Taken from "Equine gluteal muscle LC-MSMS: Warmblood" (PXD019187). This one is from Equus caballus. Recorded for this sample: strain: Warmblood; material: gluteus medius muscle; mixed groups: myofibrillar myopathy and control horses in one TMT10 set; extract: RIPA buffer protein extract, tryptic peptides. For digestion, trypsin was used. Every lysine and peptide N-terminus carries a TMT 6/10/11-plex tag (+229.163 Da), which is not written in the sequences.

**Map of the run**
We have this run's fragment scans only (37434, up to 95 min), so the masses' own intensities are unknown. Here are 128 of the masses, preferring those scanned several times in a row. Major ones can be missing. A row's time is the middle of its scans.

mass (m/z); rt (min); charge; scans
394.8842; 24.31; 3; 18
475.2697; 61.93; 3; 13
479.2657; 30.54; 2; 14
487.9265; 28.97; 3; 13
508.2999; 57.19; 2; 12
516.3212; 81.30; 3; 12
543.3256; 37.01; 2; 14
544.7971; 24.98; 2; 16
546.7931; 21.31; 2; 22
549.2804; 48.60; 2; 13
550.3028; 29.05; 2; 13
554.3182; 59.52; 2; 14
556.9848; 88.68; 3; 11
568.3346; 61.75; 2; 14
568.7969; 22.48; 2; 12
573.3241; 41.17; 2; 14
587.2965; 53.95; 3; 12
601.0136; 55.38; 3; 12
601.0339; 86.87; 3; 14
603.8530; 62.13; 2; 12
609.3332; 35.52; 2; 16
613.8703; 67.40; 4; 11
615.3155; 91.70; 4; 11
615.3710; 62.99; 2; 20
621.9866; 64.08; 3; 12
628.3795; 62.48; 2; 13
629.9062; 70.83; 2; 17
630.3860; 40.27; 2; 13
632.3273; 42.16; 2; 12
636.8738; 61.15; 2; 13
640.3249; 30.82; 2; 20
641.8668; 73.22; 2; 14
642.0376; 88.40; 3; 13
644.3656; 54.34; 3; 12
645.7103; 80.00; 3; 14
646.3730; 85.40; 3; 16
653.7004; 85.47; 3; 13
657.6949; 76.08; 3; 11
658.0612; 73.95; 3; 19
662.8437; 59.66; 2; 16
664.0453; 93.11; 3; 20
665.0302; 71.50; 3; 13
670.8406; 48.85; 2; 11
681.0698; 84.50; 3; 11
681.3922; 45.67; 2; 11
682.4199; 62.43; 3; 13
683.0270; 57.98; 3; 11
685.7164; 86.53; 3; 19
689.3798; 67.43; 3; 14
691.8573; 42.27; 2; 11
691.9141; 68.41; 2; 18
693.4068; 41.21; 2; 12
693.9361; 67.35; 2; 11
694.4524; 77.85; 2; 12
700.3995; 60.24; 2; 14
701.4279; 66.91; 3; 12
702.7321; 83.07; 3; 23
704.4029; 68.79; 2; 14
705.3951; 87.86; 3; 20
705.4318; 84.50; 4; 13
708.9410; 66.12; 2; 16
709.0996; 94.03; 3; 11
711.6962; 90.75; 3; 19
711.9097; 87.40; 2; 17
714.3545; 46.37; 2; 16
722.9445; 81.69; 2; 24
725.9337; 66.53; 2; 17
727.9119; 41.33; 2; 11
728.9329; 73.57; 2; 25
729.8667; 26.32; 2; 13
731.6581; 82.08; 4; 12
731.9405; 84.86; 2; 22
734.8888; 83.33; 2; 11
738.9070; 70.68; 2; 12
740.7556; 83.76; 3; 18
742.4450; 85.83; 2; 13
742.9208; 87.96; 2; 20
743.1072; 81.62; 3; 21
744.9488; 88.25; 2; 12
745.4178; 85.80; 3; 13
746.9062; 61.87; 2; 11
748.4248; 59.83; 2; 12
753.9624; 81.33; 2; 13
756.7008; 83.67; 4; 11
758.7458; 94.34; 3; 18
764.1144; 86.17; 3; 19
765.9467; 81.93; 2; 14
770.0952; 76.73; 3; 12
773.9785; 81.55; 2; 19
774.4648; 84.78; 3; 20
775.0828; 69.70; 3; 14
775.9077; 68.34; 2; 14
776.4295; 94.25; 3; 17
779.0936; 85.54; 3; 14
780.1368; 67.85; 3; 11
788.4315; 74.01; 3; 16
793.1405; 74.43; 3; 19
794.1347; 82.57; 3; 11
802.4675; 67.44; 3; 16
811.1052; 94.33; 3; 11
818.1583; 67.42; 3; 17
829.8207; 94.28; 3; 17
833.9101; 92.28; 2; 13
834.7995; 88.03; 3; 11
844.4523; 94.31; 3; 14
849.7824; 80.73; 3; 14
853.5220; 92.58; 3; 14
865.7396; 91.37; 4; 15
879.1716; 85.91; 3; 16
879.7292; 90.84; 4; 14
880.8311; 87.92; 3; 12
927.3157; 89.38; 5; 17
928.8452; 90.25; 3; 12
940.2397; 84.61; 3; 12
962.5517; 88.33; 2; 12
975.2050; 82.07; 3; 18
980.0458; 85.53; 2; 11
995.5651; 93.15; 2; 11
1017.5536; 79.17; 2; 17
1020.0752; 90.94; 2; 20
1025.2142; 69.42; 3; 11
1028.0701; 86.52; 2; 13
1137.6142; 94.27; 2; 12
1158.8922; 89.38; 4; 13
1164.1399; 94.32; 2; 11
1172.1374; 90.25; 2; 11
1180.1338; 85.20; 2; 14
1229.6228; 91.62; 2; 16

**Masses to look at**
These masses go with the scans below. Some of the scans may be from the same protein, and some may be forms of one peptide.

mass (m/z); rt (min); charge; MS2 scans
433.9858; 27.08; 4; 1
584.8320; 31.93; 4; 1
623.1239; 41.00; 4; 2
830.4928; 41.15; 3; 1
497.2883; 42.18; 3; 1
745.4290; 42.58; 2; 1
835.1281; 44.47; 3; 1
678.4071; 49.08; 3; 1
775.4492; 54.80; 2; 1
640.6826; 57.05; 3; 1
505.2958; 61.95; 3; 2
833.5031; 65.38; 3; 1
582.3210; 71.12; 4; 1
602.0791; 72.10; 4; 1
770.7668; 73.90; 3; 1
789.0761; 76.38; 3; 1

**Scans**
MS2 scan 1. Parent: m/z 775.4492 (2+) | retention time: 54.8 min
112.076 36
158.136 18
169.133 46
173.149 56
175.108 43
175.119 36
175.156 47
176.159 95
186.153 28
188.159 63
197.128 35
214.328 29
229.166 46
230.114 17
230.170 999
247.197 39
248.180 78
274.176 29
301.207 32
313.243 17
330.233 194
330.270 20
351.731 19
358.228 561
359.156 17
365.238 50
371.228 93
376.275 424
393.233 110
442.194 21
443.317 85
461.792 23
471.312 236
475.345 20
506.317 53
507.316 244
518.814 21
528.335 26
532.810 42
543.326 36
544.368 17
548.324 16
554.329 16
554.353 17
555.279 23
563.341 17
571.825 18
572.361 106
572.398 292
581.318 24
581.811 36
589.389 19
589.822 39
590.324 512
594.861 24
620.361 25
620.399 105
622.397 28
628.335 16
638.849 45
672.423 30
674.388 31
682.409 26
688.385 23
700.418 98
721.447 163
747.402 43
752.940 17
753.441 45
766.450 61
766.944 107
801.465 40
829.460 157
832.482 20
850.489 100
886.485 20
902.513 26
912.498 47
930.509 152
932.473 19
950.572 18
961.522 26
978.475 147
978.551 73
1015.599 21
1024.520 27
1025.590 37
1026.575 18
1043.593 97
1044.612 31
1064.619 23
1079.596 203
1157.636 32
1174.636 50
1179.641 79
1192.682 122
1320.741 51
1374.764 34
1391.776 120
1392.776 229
Identified fragments: 376.275 -> y1; 507.316 -> y2; 620.399 -> y3; 721.447 -> y4; 850.489 -> y5; 978.551 -> y6; 1079.596 -> y7; 1192.682 -> y8; 358.228 -> b1; 471.312 -> b2; 572.361 -> b3; 700.418 -> b4; 829.460 -> b5; 930.509 -> b6; 1043.593 -> b7; 1174.636 -> b8; 832.482 -> y5-18; 961.522 -> y6-17; 554.353 -> b3-18; 682.409 -> b4-18; 912.498 -> b6-18; 1025.590 -> b7-18; 1026.575 -> b7-17; 330.233 -> a1; 443.317 -> a2; 544.368 -> a3; 672.423 -> a4; 801.465 -> a5; 902.513 -> a6; 1015.599 -> a7; 766.450 -> prec-18^2+; 766.944 -> prec-17^2+; 230.114 -> TQ internal; 359.156 -> TQE internal; 230.170 -> tag ion; 1044.612 -> b7 isotope
Top hit: QITQETIMK
Certainty: firm
From: a variant or close relative of Titin (TTN, A0A5F5PKC5)

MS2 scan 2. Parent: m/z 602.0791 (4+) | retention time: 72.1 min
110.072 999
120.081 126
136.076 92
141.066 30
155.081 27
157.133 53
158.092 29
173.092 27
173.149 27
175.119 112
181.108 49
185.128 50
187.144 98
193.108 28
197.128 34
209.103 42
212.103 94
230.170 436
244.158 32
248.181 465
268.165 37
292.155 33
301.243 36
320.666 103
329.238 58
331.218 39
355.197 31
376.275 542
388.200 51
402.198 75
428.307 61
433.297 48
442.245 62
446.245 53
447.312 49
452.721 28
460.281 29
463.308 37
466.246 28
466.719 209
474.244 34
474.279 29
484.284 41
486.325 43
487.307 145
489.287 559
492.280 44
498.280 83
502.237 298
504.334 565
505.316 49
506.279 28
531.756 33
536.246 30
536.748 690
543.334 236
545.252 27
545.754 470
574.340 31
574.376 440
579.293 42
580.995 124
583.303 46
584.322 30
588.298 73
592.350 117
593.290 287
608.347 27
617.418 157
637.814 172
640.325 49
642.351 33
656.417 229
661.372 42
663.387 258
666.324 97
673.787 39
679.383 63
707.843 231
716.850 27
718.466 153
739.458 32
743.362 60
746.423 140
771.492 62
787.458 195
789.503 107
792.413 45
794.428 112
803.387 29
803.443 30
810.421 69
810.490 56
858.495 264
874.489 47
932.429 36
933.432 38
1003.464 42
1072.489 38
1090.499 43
Identified fragments: 376.275 -> y1; 504.334 -> y2; 617.418 -> y3; 718.466 -> y4; 789.503 -> y5; 331.218 -> b1; 446.245 -> b2; 583.303 -> b3; 292.155 -> b3^2+; 640.325 -> b4; 320.666 -> b4^2+; 803.387 -> b5; 402.198 -> b5^2+; 932.429 -> b6; 466.719 -> b6^2+; 1003.464 -> b7; 502.237 -> b7^2+; 1090.499 -> b8; 545.754 -> b8^2+; 637.814 -> b10^2+; 666.324 -> b11^2+; 716.850 -> b12^2+; 486.325 -> y2-18; 244.158 -> y2-17^2+; 771.492 -> y5-18; 874.489 -> y15-18^2+; 1072.489 -> b8-18; 536.748 -> b8-18^2+; 593.290 -> b9-18^2+; 707.843 -> b12-18^2+; 743.362 -> b13-18^2+; 155.081 -> TA-18 internal; 157.133 -> IA-28 internal; 173.092 -> TA internal; 185.128 -> IA internal; 110.072 -> imm H; 136.076 -> imm Y; 230.170 -> tag ion; 933.432 -> b6 isotope
Top hit: TDHGYEASIAGTAIATLQK
Certainty: firm
From: Titin (TTN, A0A5F5PKC5)

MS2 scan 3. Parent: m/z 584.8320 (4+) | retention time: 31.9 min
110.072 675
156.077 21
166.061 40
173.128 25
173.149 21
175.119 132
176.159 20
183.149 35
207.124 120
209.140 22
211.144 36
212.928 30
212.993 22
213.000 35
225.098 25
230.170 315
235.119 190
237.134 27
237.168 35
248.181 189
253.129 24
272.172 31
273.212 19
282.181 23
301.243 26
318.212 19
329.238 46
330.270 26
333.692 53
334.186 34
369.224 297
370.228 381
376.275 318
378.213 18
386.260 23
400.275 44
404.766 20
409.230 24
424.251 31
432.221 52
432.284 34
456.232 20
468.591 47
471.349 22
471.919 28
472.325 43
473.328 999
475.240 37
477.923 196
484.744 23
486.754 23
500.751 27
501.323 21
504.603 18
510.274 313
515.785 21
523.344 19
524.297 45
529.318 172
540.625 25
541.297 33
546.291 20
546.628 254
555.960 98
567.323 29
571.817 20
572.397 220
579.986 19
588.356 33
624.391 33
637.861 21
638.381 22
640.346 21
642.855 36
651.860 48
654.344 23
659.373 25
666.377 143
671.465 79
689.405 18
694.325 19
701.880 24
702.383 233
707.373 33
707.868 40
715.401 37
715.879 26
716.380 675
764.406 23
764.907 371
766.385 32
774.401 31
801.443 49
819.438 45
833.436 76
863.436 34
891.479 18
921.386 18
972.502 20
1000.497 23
Identified fragments: 376.275 -> y1; 473.328 -> y2; 237.168 -> y2^2+; 572.397 -> y3; 671.465 -> y4; 404.766 -> y5^2+; 329.238 -> b1; 400.275 -> b2; 529.318 -> b3; 666.377 -> b4; 333.692 -> b4^2+; 524.297 -> b7^2+; 651.860 -> b10^2+; 716.380 -> b11^2+; 477.923 -> b11^3+; 764.907 -> b12^2+; 510.274 -> b12^3+; 833.436 -> b13^2+; 555.960 -> b13^3+; 515.785 -> b7-17^2+; 642.855 -> b10-18^2+; 707.373 -> b11-18^2+; 707.868 -> b11-17^2+; 301.243 -> a1; 501.323 -> a3; 638.381 -> a4; 207.124 -> HP-28 internal; 209.140 -> HV-28 internal; 235.119 -> HP internal; 237.134 -> HV internal; 334.186 -> PHV internal; 110.072 -> imm H; 230.170 -> tag ion
Top hit: VAEHPQRPASEPHVVPK
Certainty: firm
From: Titin (TTN, A0A5F5PKC5)

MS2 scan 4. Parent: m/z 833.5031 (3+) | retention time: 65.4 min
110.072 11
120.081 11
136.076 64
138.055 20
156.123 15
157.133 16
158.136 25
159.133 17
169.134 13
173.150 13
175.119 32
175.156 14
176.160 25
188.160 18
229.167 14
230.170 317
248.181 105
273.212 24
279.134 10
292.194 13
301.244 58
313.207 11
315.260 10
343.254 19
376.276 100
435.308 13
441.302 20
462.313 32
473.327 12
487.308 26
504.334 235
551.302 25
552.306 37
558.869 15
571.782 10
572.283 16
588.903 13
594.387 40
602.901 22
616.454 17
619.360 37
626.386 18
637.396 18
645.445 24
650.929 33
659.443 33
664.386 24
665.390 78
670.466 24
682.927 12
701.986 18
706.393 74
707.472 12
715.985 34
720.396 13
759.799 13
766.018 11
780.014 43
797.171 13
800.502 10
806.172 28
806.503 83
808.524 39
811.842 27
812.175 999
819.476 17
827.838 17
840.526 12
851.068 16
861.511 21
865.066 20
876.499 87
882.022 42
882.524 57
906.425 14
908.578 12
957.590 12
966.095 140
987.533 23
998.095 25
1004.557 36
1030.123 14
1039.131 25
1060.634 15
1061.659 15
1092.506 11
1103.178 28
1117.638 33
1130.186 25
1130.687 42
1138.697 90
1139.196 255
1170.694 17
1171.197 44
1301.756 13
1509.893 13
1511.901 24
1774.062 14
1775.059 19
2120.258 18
Identified fragments: 376.276 -> y1; 504.334 -> y2; 619.360 -> y3; 706.393 -> y4; 819.476 -> y5; 876.499 -> y6; 1004.557 -> y7; 1117.638 -> y8; 1301.756 -> y10; 1511.901 -> y12; 1061.659 -> y15^2+; 840.526 -> b11^2+; 998.095 -> b14^2+; 487.308 -> y2-17; 987.533 -> y7-17; 670.466 -> b2-64; 626.386 -> b7-17^2+; 682.927 -> b8-17^2+; 812.175 -> prec-64^3+; 827.838 -> prec-17^3+; 230.170 -> tag ion
Top hit: M(ox)KPRPIAILQGLSDQK
Certainty: firm
From: Titin (TTN, A0A5F5PKC5)

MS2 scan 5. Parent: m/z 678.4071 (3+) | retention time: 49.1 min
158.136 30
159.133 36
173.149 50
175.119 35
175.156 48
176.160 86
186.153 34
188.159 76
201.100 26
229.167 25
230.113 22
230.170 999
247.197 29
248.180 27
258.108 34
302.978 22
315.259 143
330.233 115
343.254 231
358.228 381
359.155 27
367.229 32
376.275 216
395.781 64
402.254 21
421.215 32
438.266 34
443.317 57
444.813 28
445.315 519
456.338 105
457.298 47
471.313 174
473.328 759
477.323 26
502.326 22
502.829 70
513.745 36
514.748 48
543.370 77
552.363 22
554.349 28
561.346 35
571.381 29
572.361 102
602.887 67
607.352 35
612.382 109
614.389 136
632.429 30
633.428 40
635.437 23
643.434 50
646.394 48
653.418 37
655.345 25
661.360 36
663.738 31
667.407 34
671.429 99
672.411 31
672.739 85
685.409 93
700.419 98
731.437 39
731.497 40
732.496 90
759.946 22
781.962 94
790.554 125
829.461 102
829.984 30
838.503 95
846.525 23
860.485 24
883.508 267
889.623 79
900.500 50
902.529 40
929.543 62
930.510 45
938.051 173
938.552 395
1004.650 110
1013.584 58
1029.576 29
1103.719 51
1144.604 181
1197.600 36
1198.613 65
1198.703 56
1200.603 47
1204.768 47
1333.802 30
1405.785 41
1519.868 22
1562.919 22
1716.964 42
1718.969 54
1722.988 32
Identified fragments: 376.275 -> y1; 790.554 -> y3; 395.781 -> y3^2+; 889.623 -> y4; 445.315 -> y4^2+; 1004.650 -> y5; 502.829 -> y5^2+; 1103.719 -> y6; 552.363 -> y6^2+; 1204.768 -> y7; 602.887 -> y7^2+; 1333.802 -> y8; 667.407 -> y8^2+; 731.437 -> y9^2+; 1562.919 -> y10; 781.962 -> y10^2+; 838.503 -> y11^2+; 358.228 -> b1; 471.313 -> b2; 572.361 -> b3; 700.419 -> b4; 829.461 -> b5; 930.510 -> b6; 1029.576 -> b7; 1144.604 -> b8; 829.984 -> y11-17^2+; 554.349 -> b3-18; 330.233 -> a1; 443.317 -> a2; 672.411 -> prec-18^3+; 672.739 -> prec-17^3+; 359.155 -> TQE internal; 230.170 -> tag ion
Top hit: QITQETVDVGKK
Certainty: firm
From: Titin (TTN, A0A5F5PKC5)
Looks chimeric with: IISQPDPK (2+), giving 456.338 -> b2; 473.328 -> y2; 543.370 -> b3; 671.429 -> b4; 685.409 -> y4; 883.508 -> b6; 900.500 -> y6; 1013.584 -> y7

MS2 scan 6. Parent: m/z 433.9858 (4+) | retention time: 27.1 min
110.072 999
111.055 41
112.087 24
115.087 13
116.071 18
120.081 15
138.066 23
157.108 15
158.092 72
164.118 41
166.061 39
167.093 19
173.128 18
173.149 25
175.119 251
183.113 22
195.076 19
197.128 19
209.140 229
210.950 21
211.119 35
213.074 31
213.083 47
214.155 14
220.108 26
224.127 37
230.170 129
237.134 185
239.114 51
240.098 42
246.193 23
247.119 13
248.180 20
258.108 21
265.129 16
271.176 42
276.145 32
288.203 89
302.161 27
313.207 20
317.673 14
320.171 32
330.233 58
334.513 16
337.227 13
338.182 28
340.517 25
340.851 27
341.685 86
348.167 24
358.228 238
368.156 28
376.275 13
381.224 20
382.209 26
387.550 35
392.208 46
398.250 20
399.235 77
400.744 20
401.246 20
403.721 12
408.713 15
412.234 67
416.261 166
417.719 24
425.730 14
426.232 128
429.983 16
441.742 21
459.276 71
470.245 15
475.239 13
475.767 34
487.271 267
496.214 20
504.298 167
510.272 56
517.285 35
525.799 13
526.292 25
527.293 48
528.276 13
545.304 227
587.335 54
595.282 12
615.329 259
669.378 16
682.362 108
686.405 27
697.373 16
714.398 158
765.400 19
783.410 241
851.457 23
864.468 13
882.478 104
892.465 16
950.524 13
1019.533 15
Identified fragments: 175.119 -> y1; 288.203 -> y2; 416.261 -> y3; 545.304 -> y4; 682.362 -> y5; 341.685 -> y5^2+; 783.410 -> y6; 392.208 -> y6^2+; 882.478 -> y7; 441.742 -> y7^2+; 1019.533 -> y8; 510.272 -> y8^2+; 340.517 -> y8^3+; 358.228 -> b1; 487.271 -> b2; 615.329 -> b3; 714.398 -> b4; 851.457 -> b5; 426.232 -> b5^2+; 950.524 -> b6; 475.767 -> b6^2+; 526.292 -> b7^2+; 157.108 -> y1-18; 158.092 -> y1-17; 271.176 -> y2-17; 398.250 -> y3-18; 399.235 -> y3-17; 527.293 -> y4-18; 528.276 -> y4-17; 765.400 -> y6-18; 864.468 -> y7-18; 470.245 -> b2-17; 697.373 -> b4-17; 417.719 -> b5-17^2+; 517.285 -> b7-18^2+; 330.233 -> a1; 459.276 -> a2; 587.335 -> a3; 686.405 -> a4; 209.140 -> VH-28 internal; 211.119 -> TH-28 internal; 237.134 -> VH internal; 239.114 -> TH internal; 240.098 -> EQ-18 internal; 258.108 -> EQ internal; 320.171 -> HVT-18 internal; 338.182 -> HVT internal; 368.156 -> THE internal; 475.239 -> HVTH internal; 496.214 -> THEQ internal; 110.072 -> imm H; 112.087 -> imm R-17; 230.170 -> tag ion; 340.851 -> y8^3+ isotope
Top hit: QEQVHVTHEQIR
Certainty: firm
From: Titin (TTN, A0A5F5PKC5)

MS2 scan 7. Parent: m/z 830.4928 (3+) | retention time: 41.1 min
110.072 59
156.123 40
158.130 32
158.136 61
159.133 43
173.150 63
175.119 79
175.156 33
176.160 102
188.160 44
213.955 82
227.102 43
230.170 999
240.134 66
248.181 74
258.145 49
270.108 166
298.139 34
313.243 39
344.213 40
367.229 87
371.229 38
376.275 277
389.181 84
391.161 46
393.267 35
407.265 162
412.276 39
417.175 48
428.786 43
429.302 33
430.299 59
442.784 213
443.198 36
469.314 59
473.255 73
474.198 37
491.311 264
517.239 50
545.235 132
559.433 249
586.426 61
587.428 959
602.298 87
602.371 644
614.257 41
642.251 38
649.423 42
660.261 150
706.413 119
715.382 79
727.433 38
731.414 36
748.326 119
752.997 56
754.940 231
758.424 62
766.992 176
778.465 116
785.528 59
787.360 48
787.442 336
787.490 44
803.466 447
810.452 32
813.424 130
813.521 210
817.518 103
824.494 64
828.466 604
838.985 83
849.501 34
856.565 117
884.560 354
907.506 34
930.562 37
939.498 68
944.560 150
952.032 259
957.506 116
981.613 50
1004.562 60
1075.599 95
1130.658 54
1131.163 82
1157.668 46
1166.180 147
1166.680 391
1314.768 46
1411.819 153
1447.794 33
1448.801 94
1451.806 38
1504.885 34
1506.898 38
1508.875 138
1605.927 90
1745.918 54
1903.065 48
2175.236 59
Identified fragments: 376.275 -> y1; 602.371 -> y3; 731.414 -> y4; 828.466 -> y5; 957.506 -> y6; 1314.768 -> y7; 1411.819 -> y8; 706.413 -> y8^2+; 1508.875 -> y9; 754.940 -> y9^2+; 1605.927 -> y10; 803.466 -> y10^2+; 838.985 -> y11^2+; 1903.065 -> y13; 952.032 -> y13^2+; 587.428 -> b1; 813.521 -> b3; 407.265 -> b3^2+; 884.560 -> b4; 442.784 -> b4^2+; 981.613 -> b5; 491.311 -> b5^2+; 766.992 -> b8^2+; 944.560 -> b11^2+; 810.452 -> y5-18; 939.498 -> y6-18; 559.433 -> a1; 785.528 -> a3; 856.565 -> a4; 824.494 -> prec-18^3+; 227.102 -> PE internal; 298.139 -> PEA internal; 649.423 -> PPPK internal; 778.465 -> PPPKE internal; 907.506 -> PPKEPE internal; 230.170 -> tag ion
Top hit: KPEAPPPKEPEPEK
Certainty: firm
From: a variant or close relative of Titin (TTN, A0A5F5PKC5)

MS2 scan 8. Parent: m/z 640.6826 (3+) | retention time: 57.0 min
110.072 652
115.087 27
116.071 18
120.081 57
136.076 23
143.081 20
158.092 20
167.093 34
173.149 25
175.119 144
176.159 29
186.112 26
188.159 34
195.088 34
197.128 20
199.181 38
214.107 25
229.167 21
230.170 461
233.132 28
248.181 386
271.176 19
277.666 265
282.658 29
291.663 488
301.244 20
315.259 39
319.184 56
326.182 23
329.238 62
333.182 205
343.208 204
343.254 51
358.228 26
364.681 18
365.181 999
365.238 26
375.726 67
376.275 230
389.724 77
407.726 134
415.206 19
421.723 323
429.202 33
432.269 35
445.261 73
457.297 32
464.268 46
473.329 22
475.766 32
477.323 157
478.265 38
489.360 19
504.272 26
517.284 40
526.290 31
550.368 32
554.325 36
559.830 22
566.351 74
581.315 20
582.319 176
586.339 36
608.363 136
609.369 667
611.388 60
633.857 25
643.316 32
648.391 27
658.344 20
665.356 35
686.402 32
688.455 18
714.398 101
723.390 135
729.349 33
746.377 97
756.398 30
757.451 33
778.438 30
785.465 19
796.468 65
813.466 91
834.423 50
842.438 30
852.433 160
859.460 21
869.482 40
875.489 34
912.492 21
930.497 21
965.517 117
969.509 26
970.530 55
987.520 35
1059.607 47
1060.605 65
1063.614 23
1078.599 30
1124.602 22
Identified fragments: 376.275 -> y1; 477.323 -> y2; 608.363 -> y3; 723.390 -> y4; 852.433 -> y5; 965.517 -> y6; 1078.599 -> y7; 358.228 -> b1; 445.261 -> b2; 582.319 -> b3; 291.663 -> b3^2+; 729.349 -> b4; 365.181 -> b4^2+; 842.438 -> b5; 421.723 -> b5^2+; 478.265 -> b6^2+; 834.423 -> y5-18; 282.658 -> b3-18^2+; 665.356 -> b4-64; 778.438 -> b5-64; 526.290 -> b7-17^2+; 554.325 -> a3; 110.072 -> imm H; 230.170 -> tag ion
Top hit: QSHM(ox)LLIEDMTK
Certainty: firm
From: Titin (TTN, A0A5F5PKC5)

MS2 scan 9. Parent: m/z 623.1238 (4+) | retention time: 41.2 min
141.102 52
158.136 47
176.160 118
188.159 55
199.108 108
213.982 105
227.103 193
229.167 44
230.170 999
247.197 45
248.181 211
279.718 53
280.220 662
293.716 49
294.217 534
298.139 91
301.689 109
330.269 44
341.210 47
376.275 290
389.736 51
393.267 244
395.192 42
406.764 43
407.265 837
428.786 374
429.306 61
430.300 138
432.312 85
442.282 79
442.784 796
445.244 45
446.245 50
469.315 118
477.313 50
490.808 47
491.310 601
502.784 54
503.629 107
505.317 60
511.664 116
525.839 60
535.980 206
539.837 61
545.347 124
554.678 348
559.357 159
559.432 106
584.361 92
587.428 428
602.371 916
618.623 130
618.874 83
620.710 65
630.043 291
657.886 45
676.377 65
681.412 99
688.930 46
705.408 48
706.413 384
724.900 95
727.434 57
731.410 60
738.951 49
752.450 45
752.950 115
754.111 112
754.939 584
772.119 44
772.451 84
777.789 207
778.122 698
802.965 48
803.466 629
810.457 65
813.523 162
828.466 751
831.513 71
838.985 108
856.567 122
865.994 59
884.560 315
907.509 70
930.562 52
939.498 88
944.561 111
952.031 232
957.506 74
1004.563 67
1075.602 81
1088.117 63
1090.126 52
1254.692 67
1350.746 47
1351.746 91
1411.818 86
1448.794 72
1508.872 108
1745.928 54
Same neutral mass as scan 7, at another charge and at about the same time. Shared peaks include that scan's y6, y8, y8^2+, y9, y9^2+, y10^2+, y11^2+ and y13^2+.
Identified fragments: 376.275 -> y1; 505.317 -> y2; 602.371 -> y3; 301.689 -> y3^2+; 731.410 -> y4; 828.466 -> y5; 957.506 -> y6; 657.886 -> y7^2+; 1411.818 -> y8; 706.413 -> y8^2+; 1508.872 -> y9; 754.939 -> y9^2+; 503.629 -> y9^3+; 803.466 -> y10^2+; 535.980 -> y10^3+; 838.985 -> y11^2+; 952.031 -> y13^2+; 587.428 -> b1; 294.217 -> b1^2+; 813.523 -> b3; 407.265 -> b3^2+; 884.560 -> b4; 442.784 -> b4^2+; 491.310 -> b5^2+; 539.837 -> b6^2+; 511.664 -> b8^3+; 831.513 -> b9^2+; 554.678 -> b9^3+; 944.561 -> b11^2+; 630.043 -> b11^3+; 705.408 -> b13^3+; 584.361 -> y3-18; 810.457 -> y5-18; 939.498 -> y6-18; 559.432 -> a1; 856.567 -> a4; 618.623 -> prec-18^4+; 618.874 -> prec-17^4+; 199.108 -> PE-28 internal; 227.103 -> PE internal; 298.139 -> PEA internal; 395.192 -> PEAP internal; 681.412 -> PPKE internal; 907.509 -> PPKEPE internal; 230.170 -> tag ion
Top hit: KPEAPPPKEPEPEK
Certainty: firm
From: a variant or close relative of Titin (TTN, A0A5F5PKC5)

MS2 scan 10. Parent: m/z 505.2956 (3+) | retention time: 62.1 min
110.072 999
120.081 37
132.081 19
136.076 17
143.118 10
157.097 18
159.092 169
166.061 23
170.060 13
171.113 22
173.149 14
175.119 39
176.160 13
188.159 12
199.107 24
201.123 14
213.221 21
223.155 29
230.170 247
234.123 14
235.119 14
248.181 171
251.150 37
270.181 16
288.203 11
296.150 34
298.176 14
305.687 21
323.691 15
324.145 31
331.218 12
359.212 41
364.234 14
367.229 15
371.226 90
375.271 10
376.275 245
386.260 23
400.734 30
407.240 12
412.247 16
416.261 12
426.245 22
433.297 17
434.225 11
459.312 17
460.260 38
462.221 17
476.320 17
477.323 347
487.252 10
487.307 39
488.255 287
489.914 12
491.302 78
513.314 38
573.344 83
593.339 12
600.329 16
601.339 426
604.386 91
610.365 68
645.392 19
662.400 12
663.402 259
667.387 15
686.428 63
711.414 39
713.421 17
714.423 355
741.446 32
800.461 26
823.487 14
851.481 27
Identified fragments: 376.275 -> y1; 477.323 -> y2; 663.402 -> y3; 800.461 -> y4; 400.734 -> y4^2+; 359.212 -> b1; 488.255 -> b2; 601.339 -> b3; 714.423 -> b4; 851.481 -> b5; 426.245 -> b5^2+; 459.312 -> y2-18; 645.392 -> y3-18; 323.691 -> y3-17^2+; 331.218 -> a1; 460.260 -> a2; 573.344 -> a3; 686.428 -> a4; 823.487 -> a5; 223.155 -> LH-28 internal; 251.150 -> LH internal; 296.150 -> HW-28 internal; 324.145 -> HW internal; 364.234 -> LLH internal; 110.072 -> imm H; 159.092 -> imm W; 230.170 -> tag ion
Top hit: EELLHWTK
Certainty: firm
From: Titin (TTN, A0A5F5PKC5)

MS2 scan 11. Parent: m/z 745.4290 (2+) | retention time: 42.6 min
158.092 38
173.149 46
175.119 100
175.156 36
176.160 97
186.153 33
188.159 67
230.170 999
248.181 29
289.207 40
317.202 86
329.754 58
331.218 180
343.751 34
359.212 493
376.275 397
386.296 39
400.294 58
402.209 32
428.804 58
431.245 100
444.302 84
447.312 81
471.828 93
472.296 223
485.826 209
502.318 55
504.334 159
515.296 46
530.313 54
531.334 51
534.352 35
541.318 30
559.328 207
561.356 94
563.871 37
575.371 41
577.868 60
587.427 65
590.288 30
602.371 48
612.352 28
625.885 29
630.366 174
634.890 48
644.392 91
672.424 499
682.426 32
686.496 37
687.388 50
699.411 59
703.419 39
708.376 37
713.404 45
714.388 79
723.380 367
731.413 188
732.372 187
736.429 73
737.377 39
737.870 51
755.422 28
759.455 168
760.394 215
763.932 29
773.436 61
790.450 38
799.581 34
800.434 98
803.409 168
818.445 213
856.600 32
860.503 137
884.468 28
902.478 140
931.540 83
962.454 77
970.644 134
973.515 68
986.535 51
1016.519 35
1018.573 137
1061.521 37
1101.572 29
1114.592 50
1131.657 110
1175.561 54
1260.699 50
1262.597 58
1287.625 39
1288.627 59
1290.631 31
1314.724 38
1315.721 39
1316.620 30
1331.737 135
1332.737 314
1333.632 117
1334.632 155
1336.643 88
Identified fragments: 376.275 -> y1; 504.334 -> y2; 575.371 -> y3; 672.424 -> y4; 759.455 -> y5; 860.503 -> y6; 931.540 -> y7; 1018.573 -> y8; 1131.657 -> y9; 359.212 -> b1; 472.296 -> b2; 559.328 -> b3; 630.366 -> b4; 731.413 -> b5; 818.445 -> b6; 986.535 -> b8; 1114.592 -> b9; 541.318 -> b3-18; 612.352 -> b4-18; 713.404 -> b5-18; 800.434 -> b6-18; 331.218 -> a1; 444.302 -> a2; 531.334 -> a3; 602.371 -> a4; 703.419 -> a5; 790.450 -> a6; 736.429 -> prec-18^2+; 230.170 -> tag ion
Top hit: ELSATSPAQK
Certainty: firm
From: Titin (TTN, A0A5F5PKC5)
Looks chimeric with: KVLGNPSNEEM(ox)NAK (3+), giving 447.312 -> y2; 561.356 -> y3; 686.496 -> b2; 799.581 -> b3; 856.600 -> b4; 970.644 -> b5

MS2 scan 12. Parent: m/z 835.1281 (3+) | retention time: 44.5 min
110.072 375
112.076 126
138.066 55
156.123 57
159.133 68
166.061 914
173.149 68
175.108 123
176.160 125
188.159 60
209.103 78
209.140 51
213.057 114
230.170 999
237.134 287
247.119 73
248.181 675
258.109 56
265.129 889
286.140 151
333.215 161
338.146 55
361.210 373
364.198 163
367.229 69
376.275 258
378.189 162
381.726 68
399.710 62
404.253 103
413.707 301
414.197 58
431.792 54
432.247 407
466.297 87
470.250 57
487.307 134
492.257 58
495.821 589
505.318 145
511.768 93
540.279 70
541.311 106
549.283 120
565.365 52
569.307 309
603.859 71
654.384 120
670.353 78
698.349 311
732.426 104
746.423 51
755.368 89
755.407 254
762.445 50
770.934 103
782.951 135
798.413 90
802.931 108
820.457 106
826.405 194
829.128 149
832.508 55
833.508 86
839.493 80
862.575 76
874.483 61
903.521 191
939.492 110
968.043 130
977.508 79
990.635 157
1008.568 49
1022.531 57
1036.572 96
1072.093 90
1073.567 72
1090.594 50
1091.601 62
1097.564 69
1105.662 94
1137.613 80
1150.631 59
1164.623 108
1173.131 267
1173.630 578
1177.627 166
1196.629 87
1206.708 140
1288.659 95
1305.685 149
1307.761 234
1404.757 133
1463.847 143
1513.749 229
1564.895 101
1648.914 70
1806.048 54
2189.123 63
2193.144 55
Identified fragments: 376.275 -> y1; 505.318 -> y2; 862.575 -> y3; 431.792 -> y3^2+; 990.635 -> y4; 495.821 -> y4^2+; 1105.662 -> y5; 1206.708 -> y6; 603.859 -> y6^2+; 1307.761 -> y7; 654.384 -> y7^2+; 1463.847 -> y9; 732.426 -> y9^2+; 1564.895 -> y10; 782.951 -> y10^2+; 839.493 -> y11^2+; 1806.048 -> y13; 903.521 -> y13^2+; 968.043 -> y14^2+; 1036.572 -> y15^2+; 1072.093 -> y16^2+; 361.210 -> b1; 432.247 -> b2; 569.307 -> b3; 698.349 -> b4; 755.368 -> b5; 378.189 -> b5^2+; 826.405 -> b6; 413.707 -> b6^2+; 939.492 -> b7; 470.250 -> b7^2+; 1097.564 -> b9; 549.283 -> b9^2+; 1196.629 -> b10; 1513.749 -> b13; 487.307 -> y2-18; 1022.531 -> b8-18; 511.768 -> b8-18^2+; 540.279 -> b9-18^2+; 333.215 -> a1; 404.253 -> a2; 541.311 -> a3; 670.353 -> a4; 798.413 -> a6; 829.128 -> prec-18^3+; 209.103 -> AH internal; 258.109 -> EGA internal; 338.146 -> AHE internal; 110.072 -> imm H; 230.170 -> tag ion
Top hit: MAHEGALTGVTTDQKEK
Certainty: firm
From: Titin (TTN, A0A5F5PKC5)

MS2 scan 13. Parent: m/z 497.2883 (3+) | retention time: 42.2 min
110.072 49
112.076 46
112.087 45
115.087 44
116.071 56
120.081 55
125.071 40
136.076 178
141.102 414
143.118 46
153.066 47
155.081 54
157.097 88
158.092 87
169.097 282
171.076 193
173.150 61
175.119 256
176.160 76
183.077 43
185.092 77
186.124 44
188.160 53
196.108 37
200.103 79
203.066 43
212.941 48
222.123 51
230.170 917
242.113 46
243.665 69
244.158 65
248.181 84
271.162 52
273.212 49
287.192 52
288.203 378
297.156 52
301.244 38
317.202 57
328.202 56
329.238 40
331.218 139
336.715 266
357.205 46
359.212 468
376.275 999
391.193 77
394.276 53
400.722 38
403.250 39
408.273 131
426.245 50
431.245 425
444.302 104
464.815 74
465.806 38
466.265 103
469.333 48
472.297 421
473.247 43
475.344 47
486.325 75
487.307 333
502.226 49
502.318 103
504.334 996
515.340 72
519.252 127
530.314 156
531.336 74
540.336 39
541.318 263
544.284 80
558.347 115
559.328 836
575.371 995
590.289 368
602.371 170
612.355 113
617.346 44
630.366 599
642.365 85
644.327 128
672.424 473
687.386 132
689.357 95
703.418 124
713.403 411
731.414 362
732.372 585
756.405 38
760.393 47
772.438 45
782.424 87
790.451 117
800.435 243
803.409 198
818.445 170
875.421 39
Same neutral mass as scan 11, at another charge and at about the same time. The peaks in common include scan 11's b3, b4, b5, b6, y1, y2, y3 and y4.
Identified fragments: 376.275 -> y1; 504.334 -> y2; 575.371 -> y3; 672.424 -> y4; 336.715 -> y4^2+; 359.212 -> b1; 472.297 -> b2; 559.328 -> b3; 630.366 -> b4; 731.414 -> b5; 818.445 -> b6; 486.325 -> y2-18; 487.307 -> y2-17; 244.158 -> y2-17^2+; 558.347 -> y3-17; 328.202 -> y4-17^2+; 541.318 -> b3-18; 612.355 -> b4-18; 713.403 -> b5-18; 800.435 -> b6-18; 331.218 -> a1; 444.302 -> a2; 531.336 -> a3; 602.371 -> a4; 703.418 -> a5; 790.451 -> a6; 141.102 -> PA-28 internal; 157.097 -> SP-28 internal; 169.097 -> PA internal; 185.092 -> SP internal; 200.103 -> AQ internal; 297.156 -> PAQ internal; 230.170 -> tag ion
Top hit: ELSATSPAQK
Certainty: firm
From: Titin (TTN, A0A5F5PKC5)

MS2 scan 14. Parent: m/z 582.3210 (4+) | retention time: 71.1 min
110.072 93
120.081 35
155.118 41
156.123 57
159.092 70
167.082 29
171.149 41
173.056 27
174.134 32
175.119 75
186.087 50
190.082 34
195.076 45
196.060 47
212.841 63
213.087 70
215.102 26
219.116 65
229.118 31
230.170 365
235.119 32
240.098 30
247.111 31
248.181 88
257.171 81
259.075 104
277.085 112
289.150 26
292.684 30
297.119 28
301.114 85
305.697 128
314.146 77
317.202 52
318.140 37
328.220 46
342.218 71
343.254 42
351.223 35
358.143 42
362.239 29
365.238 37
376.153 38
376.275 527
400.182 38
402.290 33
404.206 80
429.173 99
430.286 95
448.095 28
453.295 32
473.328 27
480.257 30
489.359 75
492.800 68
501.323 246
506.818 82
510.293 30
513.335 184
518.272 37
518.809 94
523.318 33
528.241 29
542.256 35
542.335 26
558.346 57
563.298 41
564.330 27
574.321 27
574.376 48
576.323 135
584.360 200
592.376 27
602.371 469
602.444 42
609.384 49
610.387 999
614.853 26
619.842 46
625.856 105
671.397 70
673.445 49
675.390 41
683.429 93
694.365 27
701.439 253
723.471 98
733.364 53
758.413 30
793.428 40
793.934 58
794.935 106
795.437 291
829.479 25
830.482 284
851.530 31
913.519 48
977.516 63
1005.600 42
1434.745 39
Identified fragments: 376.275 -> y1; 513.335 -> y2; 257.171 -> y2^2+; 610.387 -> y3; 305.697 -> y3^2+; 723.471 -> y4; 362.239 -> y4^2+; 851.530 -> y5; 518.809 -> y7^2+; 576.323 -> y8^2+; 625.856 -> y9^2+; 675.390 -> y10^2+; 317.202 -> b1; 430.286 -> b2; 501.323 -> b3; 602.371 -> b4; 701.439 -> b5; 830.482 -> b6; 977.516 -> b7; 592.376 -> y3-18; 510.293 -> y7-17^2+; 584.360 -> b4-18; 683.429 -> b5-18; 913.519 -> b7-64; 402.290 -> a2; 473.328 -> a3; 574.376 -> a4; 673.445 -> a5; 173.056 -> DG internal; 186.087 -> GQ internal; 215.102 -> VD internal; 219.116 -> M(ox)V-28 internal; 229.118 -> VE internal; 235.119 -> PH internal; 247.111 -> M(ox)V internal; 259.075 -> EM(ox)-18 internal; 277.085 -> EM(ox) internal; 301.114 -> DGQ internal; 314.146 -> GQQ internal; 358.143 -> VEM(ox)-18 internal; 376.153 -> VEM(ox) internal; 400.182 -> VDGQ internal; 429.173 -> DGQQ internal; 110.072 -> imm H; 230.170 -> tag ion
Top hit: SIATVEM(ox)VVDGQQLPHK
Certainty: firm
From: Titin (TTN, A0A5F5PKC5)

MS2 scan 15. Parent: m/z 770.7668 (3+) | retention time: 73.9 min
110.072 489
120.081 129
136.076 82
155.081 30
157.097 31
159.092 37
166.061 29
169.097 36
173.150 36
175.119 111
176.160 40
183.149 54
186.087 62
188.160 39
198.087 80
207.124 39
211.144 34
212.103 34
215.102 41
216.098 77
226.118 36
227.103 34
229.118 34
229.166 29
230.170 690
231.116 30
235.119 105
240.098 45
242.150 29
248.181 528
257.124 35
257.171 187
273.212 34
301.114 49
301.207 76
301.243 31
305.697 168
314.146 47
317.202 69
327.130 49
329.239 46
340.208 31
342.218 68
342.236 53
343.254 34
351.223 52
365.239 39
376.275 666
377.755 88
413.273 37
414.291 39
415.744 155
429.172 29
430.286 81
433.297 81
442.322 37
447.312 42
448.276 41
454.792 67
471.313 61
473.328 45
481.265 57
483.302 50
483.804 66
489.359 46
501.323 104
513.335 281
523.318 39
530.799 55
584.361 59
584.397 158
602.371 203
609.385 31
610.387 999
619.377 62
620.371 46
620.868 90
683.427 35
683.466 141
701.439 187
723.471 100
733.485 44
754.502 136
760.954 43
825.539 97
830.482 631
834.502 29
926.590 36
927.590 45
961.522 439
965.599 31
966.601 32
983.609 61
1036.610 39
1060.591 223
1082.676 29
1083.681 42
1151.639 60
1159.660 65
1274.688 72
Against scan 14, this peptide measures about 15.98 Da lighter. Shared peaks include that scan's b5, b6, y1, y2, y2^2+, y3, y3^2+ and y4. Moved by the same mass: scan 14's b7 to 961.522.
Identified fragments: 376.275 -> y1; 513.335 -> y2; 257.171 -> y2^2+; 610.387 -> y3; 305.697 -> y3^2+; 723.471 -> y4; 1036.610 -> y7; 1151.639 -> y8; 317.202 -> b1; 430.286 -> b2; 501.323 -> b3; 602.371 -> b4; 701.439 -> b5; 830.482 -> b6; 961.522 -> b7; 1060.591 -> b8; 1159.660 -> b9; 1274.688 -> b10; 834.502 -> y5-17; 584.361 -> b4-18; 683.427 -> b5-18; 473.328 -> a3; 183.149 -> LP-28 internal; 186.087 -> GQ internal; 207.124 -> PH-28 internal; 211.144 -> LP internal; 215.102 -> VD internal; 229.118 -> VE internal; 231.116 -> MV internal; 235.119 -> PH internal; 242.150 -> QL internal; 257.124 -> QQ internal; 301.114 -> DGQ internal; 314.146 -> GQQ internal; 429.172 -> DGQQ internal; 110.072 -> imm H; 230.170 -> tag ion
Top hit: SIATVEMVVDGQQLPHK
Certainty: firm
From: Titin (TTN, A0A5F5PKC5)

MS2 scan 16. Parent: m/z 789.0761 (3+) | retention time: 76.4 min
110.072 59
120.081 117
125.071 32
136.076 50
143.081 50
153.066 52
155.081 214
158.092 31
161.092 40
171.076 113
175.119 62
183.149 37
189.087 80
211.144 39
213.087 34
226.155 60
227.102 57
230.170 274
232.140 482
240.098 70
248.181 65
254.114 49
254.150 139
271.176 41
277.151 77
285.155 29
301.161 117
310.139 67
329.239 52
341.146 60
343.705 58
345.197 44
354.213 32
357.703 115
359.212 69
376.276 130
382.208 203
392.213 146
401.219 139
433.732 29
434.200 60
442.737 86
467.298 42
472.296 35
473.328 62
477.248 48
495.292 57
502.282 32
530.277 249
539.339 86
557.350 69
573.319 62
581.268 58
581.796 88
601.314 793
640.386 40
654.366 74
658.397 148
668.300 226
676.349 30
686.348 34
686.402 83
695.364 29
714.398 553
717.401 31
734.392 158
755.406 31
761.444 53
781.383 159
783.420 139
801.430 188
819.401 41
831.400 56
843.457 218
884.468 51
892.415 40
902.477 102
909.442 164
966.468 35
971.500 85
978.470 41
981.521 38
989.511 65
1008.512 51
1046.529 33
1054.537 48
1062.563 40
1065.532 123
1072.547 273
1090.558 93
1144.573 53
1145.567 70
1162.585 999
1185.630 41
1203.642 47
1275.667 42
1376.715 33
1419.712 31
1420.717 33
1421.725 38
Identified fragments: 175.119 -> y1; 232.140 -> y2; 434.200 -> y4; 581.268 -> y5; 668.300 -> y6; 781.383 -> y7; 909.442 -> y8; 1008.512 -> y9; 1065.532 -> y10; 1162.585 -> y11; 581.796 -> y11^2+; 1275.667 -> y12; 1376.715 -> y13; 345.197 -> b1; 530.277 -> b3; 601.314 -> b4; 714.398 -> b5; 801.430 -> b6; 902.477 -> b7; 989.511 -> b8; 1090.558 -> b9; 1203.642 -> b10; 158.092 -> y1-17; 892.415 -> y8-17; 1144.573 -> y11-18; 1145.567 -> y11-17; 884.468 -> b7-18; 971.500 -> b8-18; 1072.547 -> b9-18; 1185.630 -> b10-18; 502.282 -> a3; 573.319 -> a4; 686.402 -> a5; 1062.563 -> a9; 155.081 -> PG internal; 161.092 -> ST-28 internal; 171.076 -> ST-18 internal; 183.149 -> LP-28 internal; 189.087 -> ST internal; 211.144 -> LP internal; 254.150 -> PGV internal; 285.155 -> GVQ internal; 382.208 -> PGVQ internal; 495.292 -> PGVQI internal; 120.081 -> imm F; 230.170 -> tag ion
Top hit: DGQAISTSTLPGVQISFSDGR
Certainty: firm
From: Titin (TTN, A0A5F5PKC5)

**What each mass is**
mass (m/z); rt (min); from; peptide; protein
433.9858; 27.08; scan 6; QEQVHVTHEQIR; TTN
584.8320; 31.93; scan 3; VAEHPQRPASEPHVVPK; TTN
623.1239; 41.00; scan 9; KPEAPPPKEPEPEK; a variant or close relative of TTN
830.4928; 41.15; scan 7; KPEAPPPKEPEPEK; a variant or close relative of TTN
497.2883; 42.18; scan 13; ELSATSPAQK; TTN
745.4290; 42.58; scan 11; ELSATSPAQK; TTN
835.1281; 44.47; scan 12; MAHEGALTGVTTDQKEK; TTN
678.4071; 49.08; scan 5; QITQETVDVGKK; TTN
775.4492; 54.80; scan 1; QITQETIMK; a variant or close relative of TTN
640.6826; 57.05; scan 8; QSHM(ox)LLIEDMTK; TTN
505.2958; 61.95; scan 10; EELLHWTK; TTN
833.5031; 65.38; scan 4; M(ox)KPRPIAILQGLSDQK; TTN
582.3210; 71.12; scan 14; SIATVEM(ox)VVDGQQLPHK; TTN
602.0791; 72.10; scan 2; TDHGYEASIAGTAIATLQK; TTN
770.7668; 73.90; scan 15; SIATVEMVVDGQQLPHK; TTN
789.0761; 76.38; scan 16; DGQAISTSTLPGVQISFSDGR; TTN

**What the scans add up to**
- Scans 1, 2, 3, 4, 5, 6, 7, 8, 9, 10, 11, 12, 13, 14, 15 and 16: 13 peptides of Titin (TTN, A0A5F5PKC5) or of its close relatives.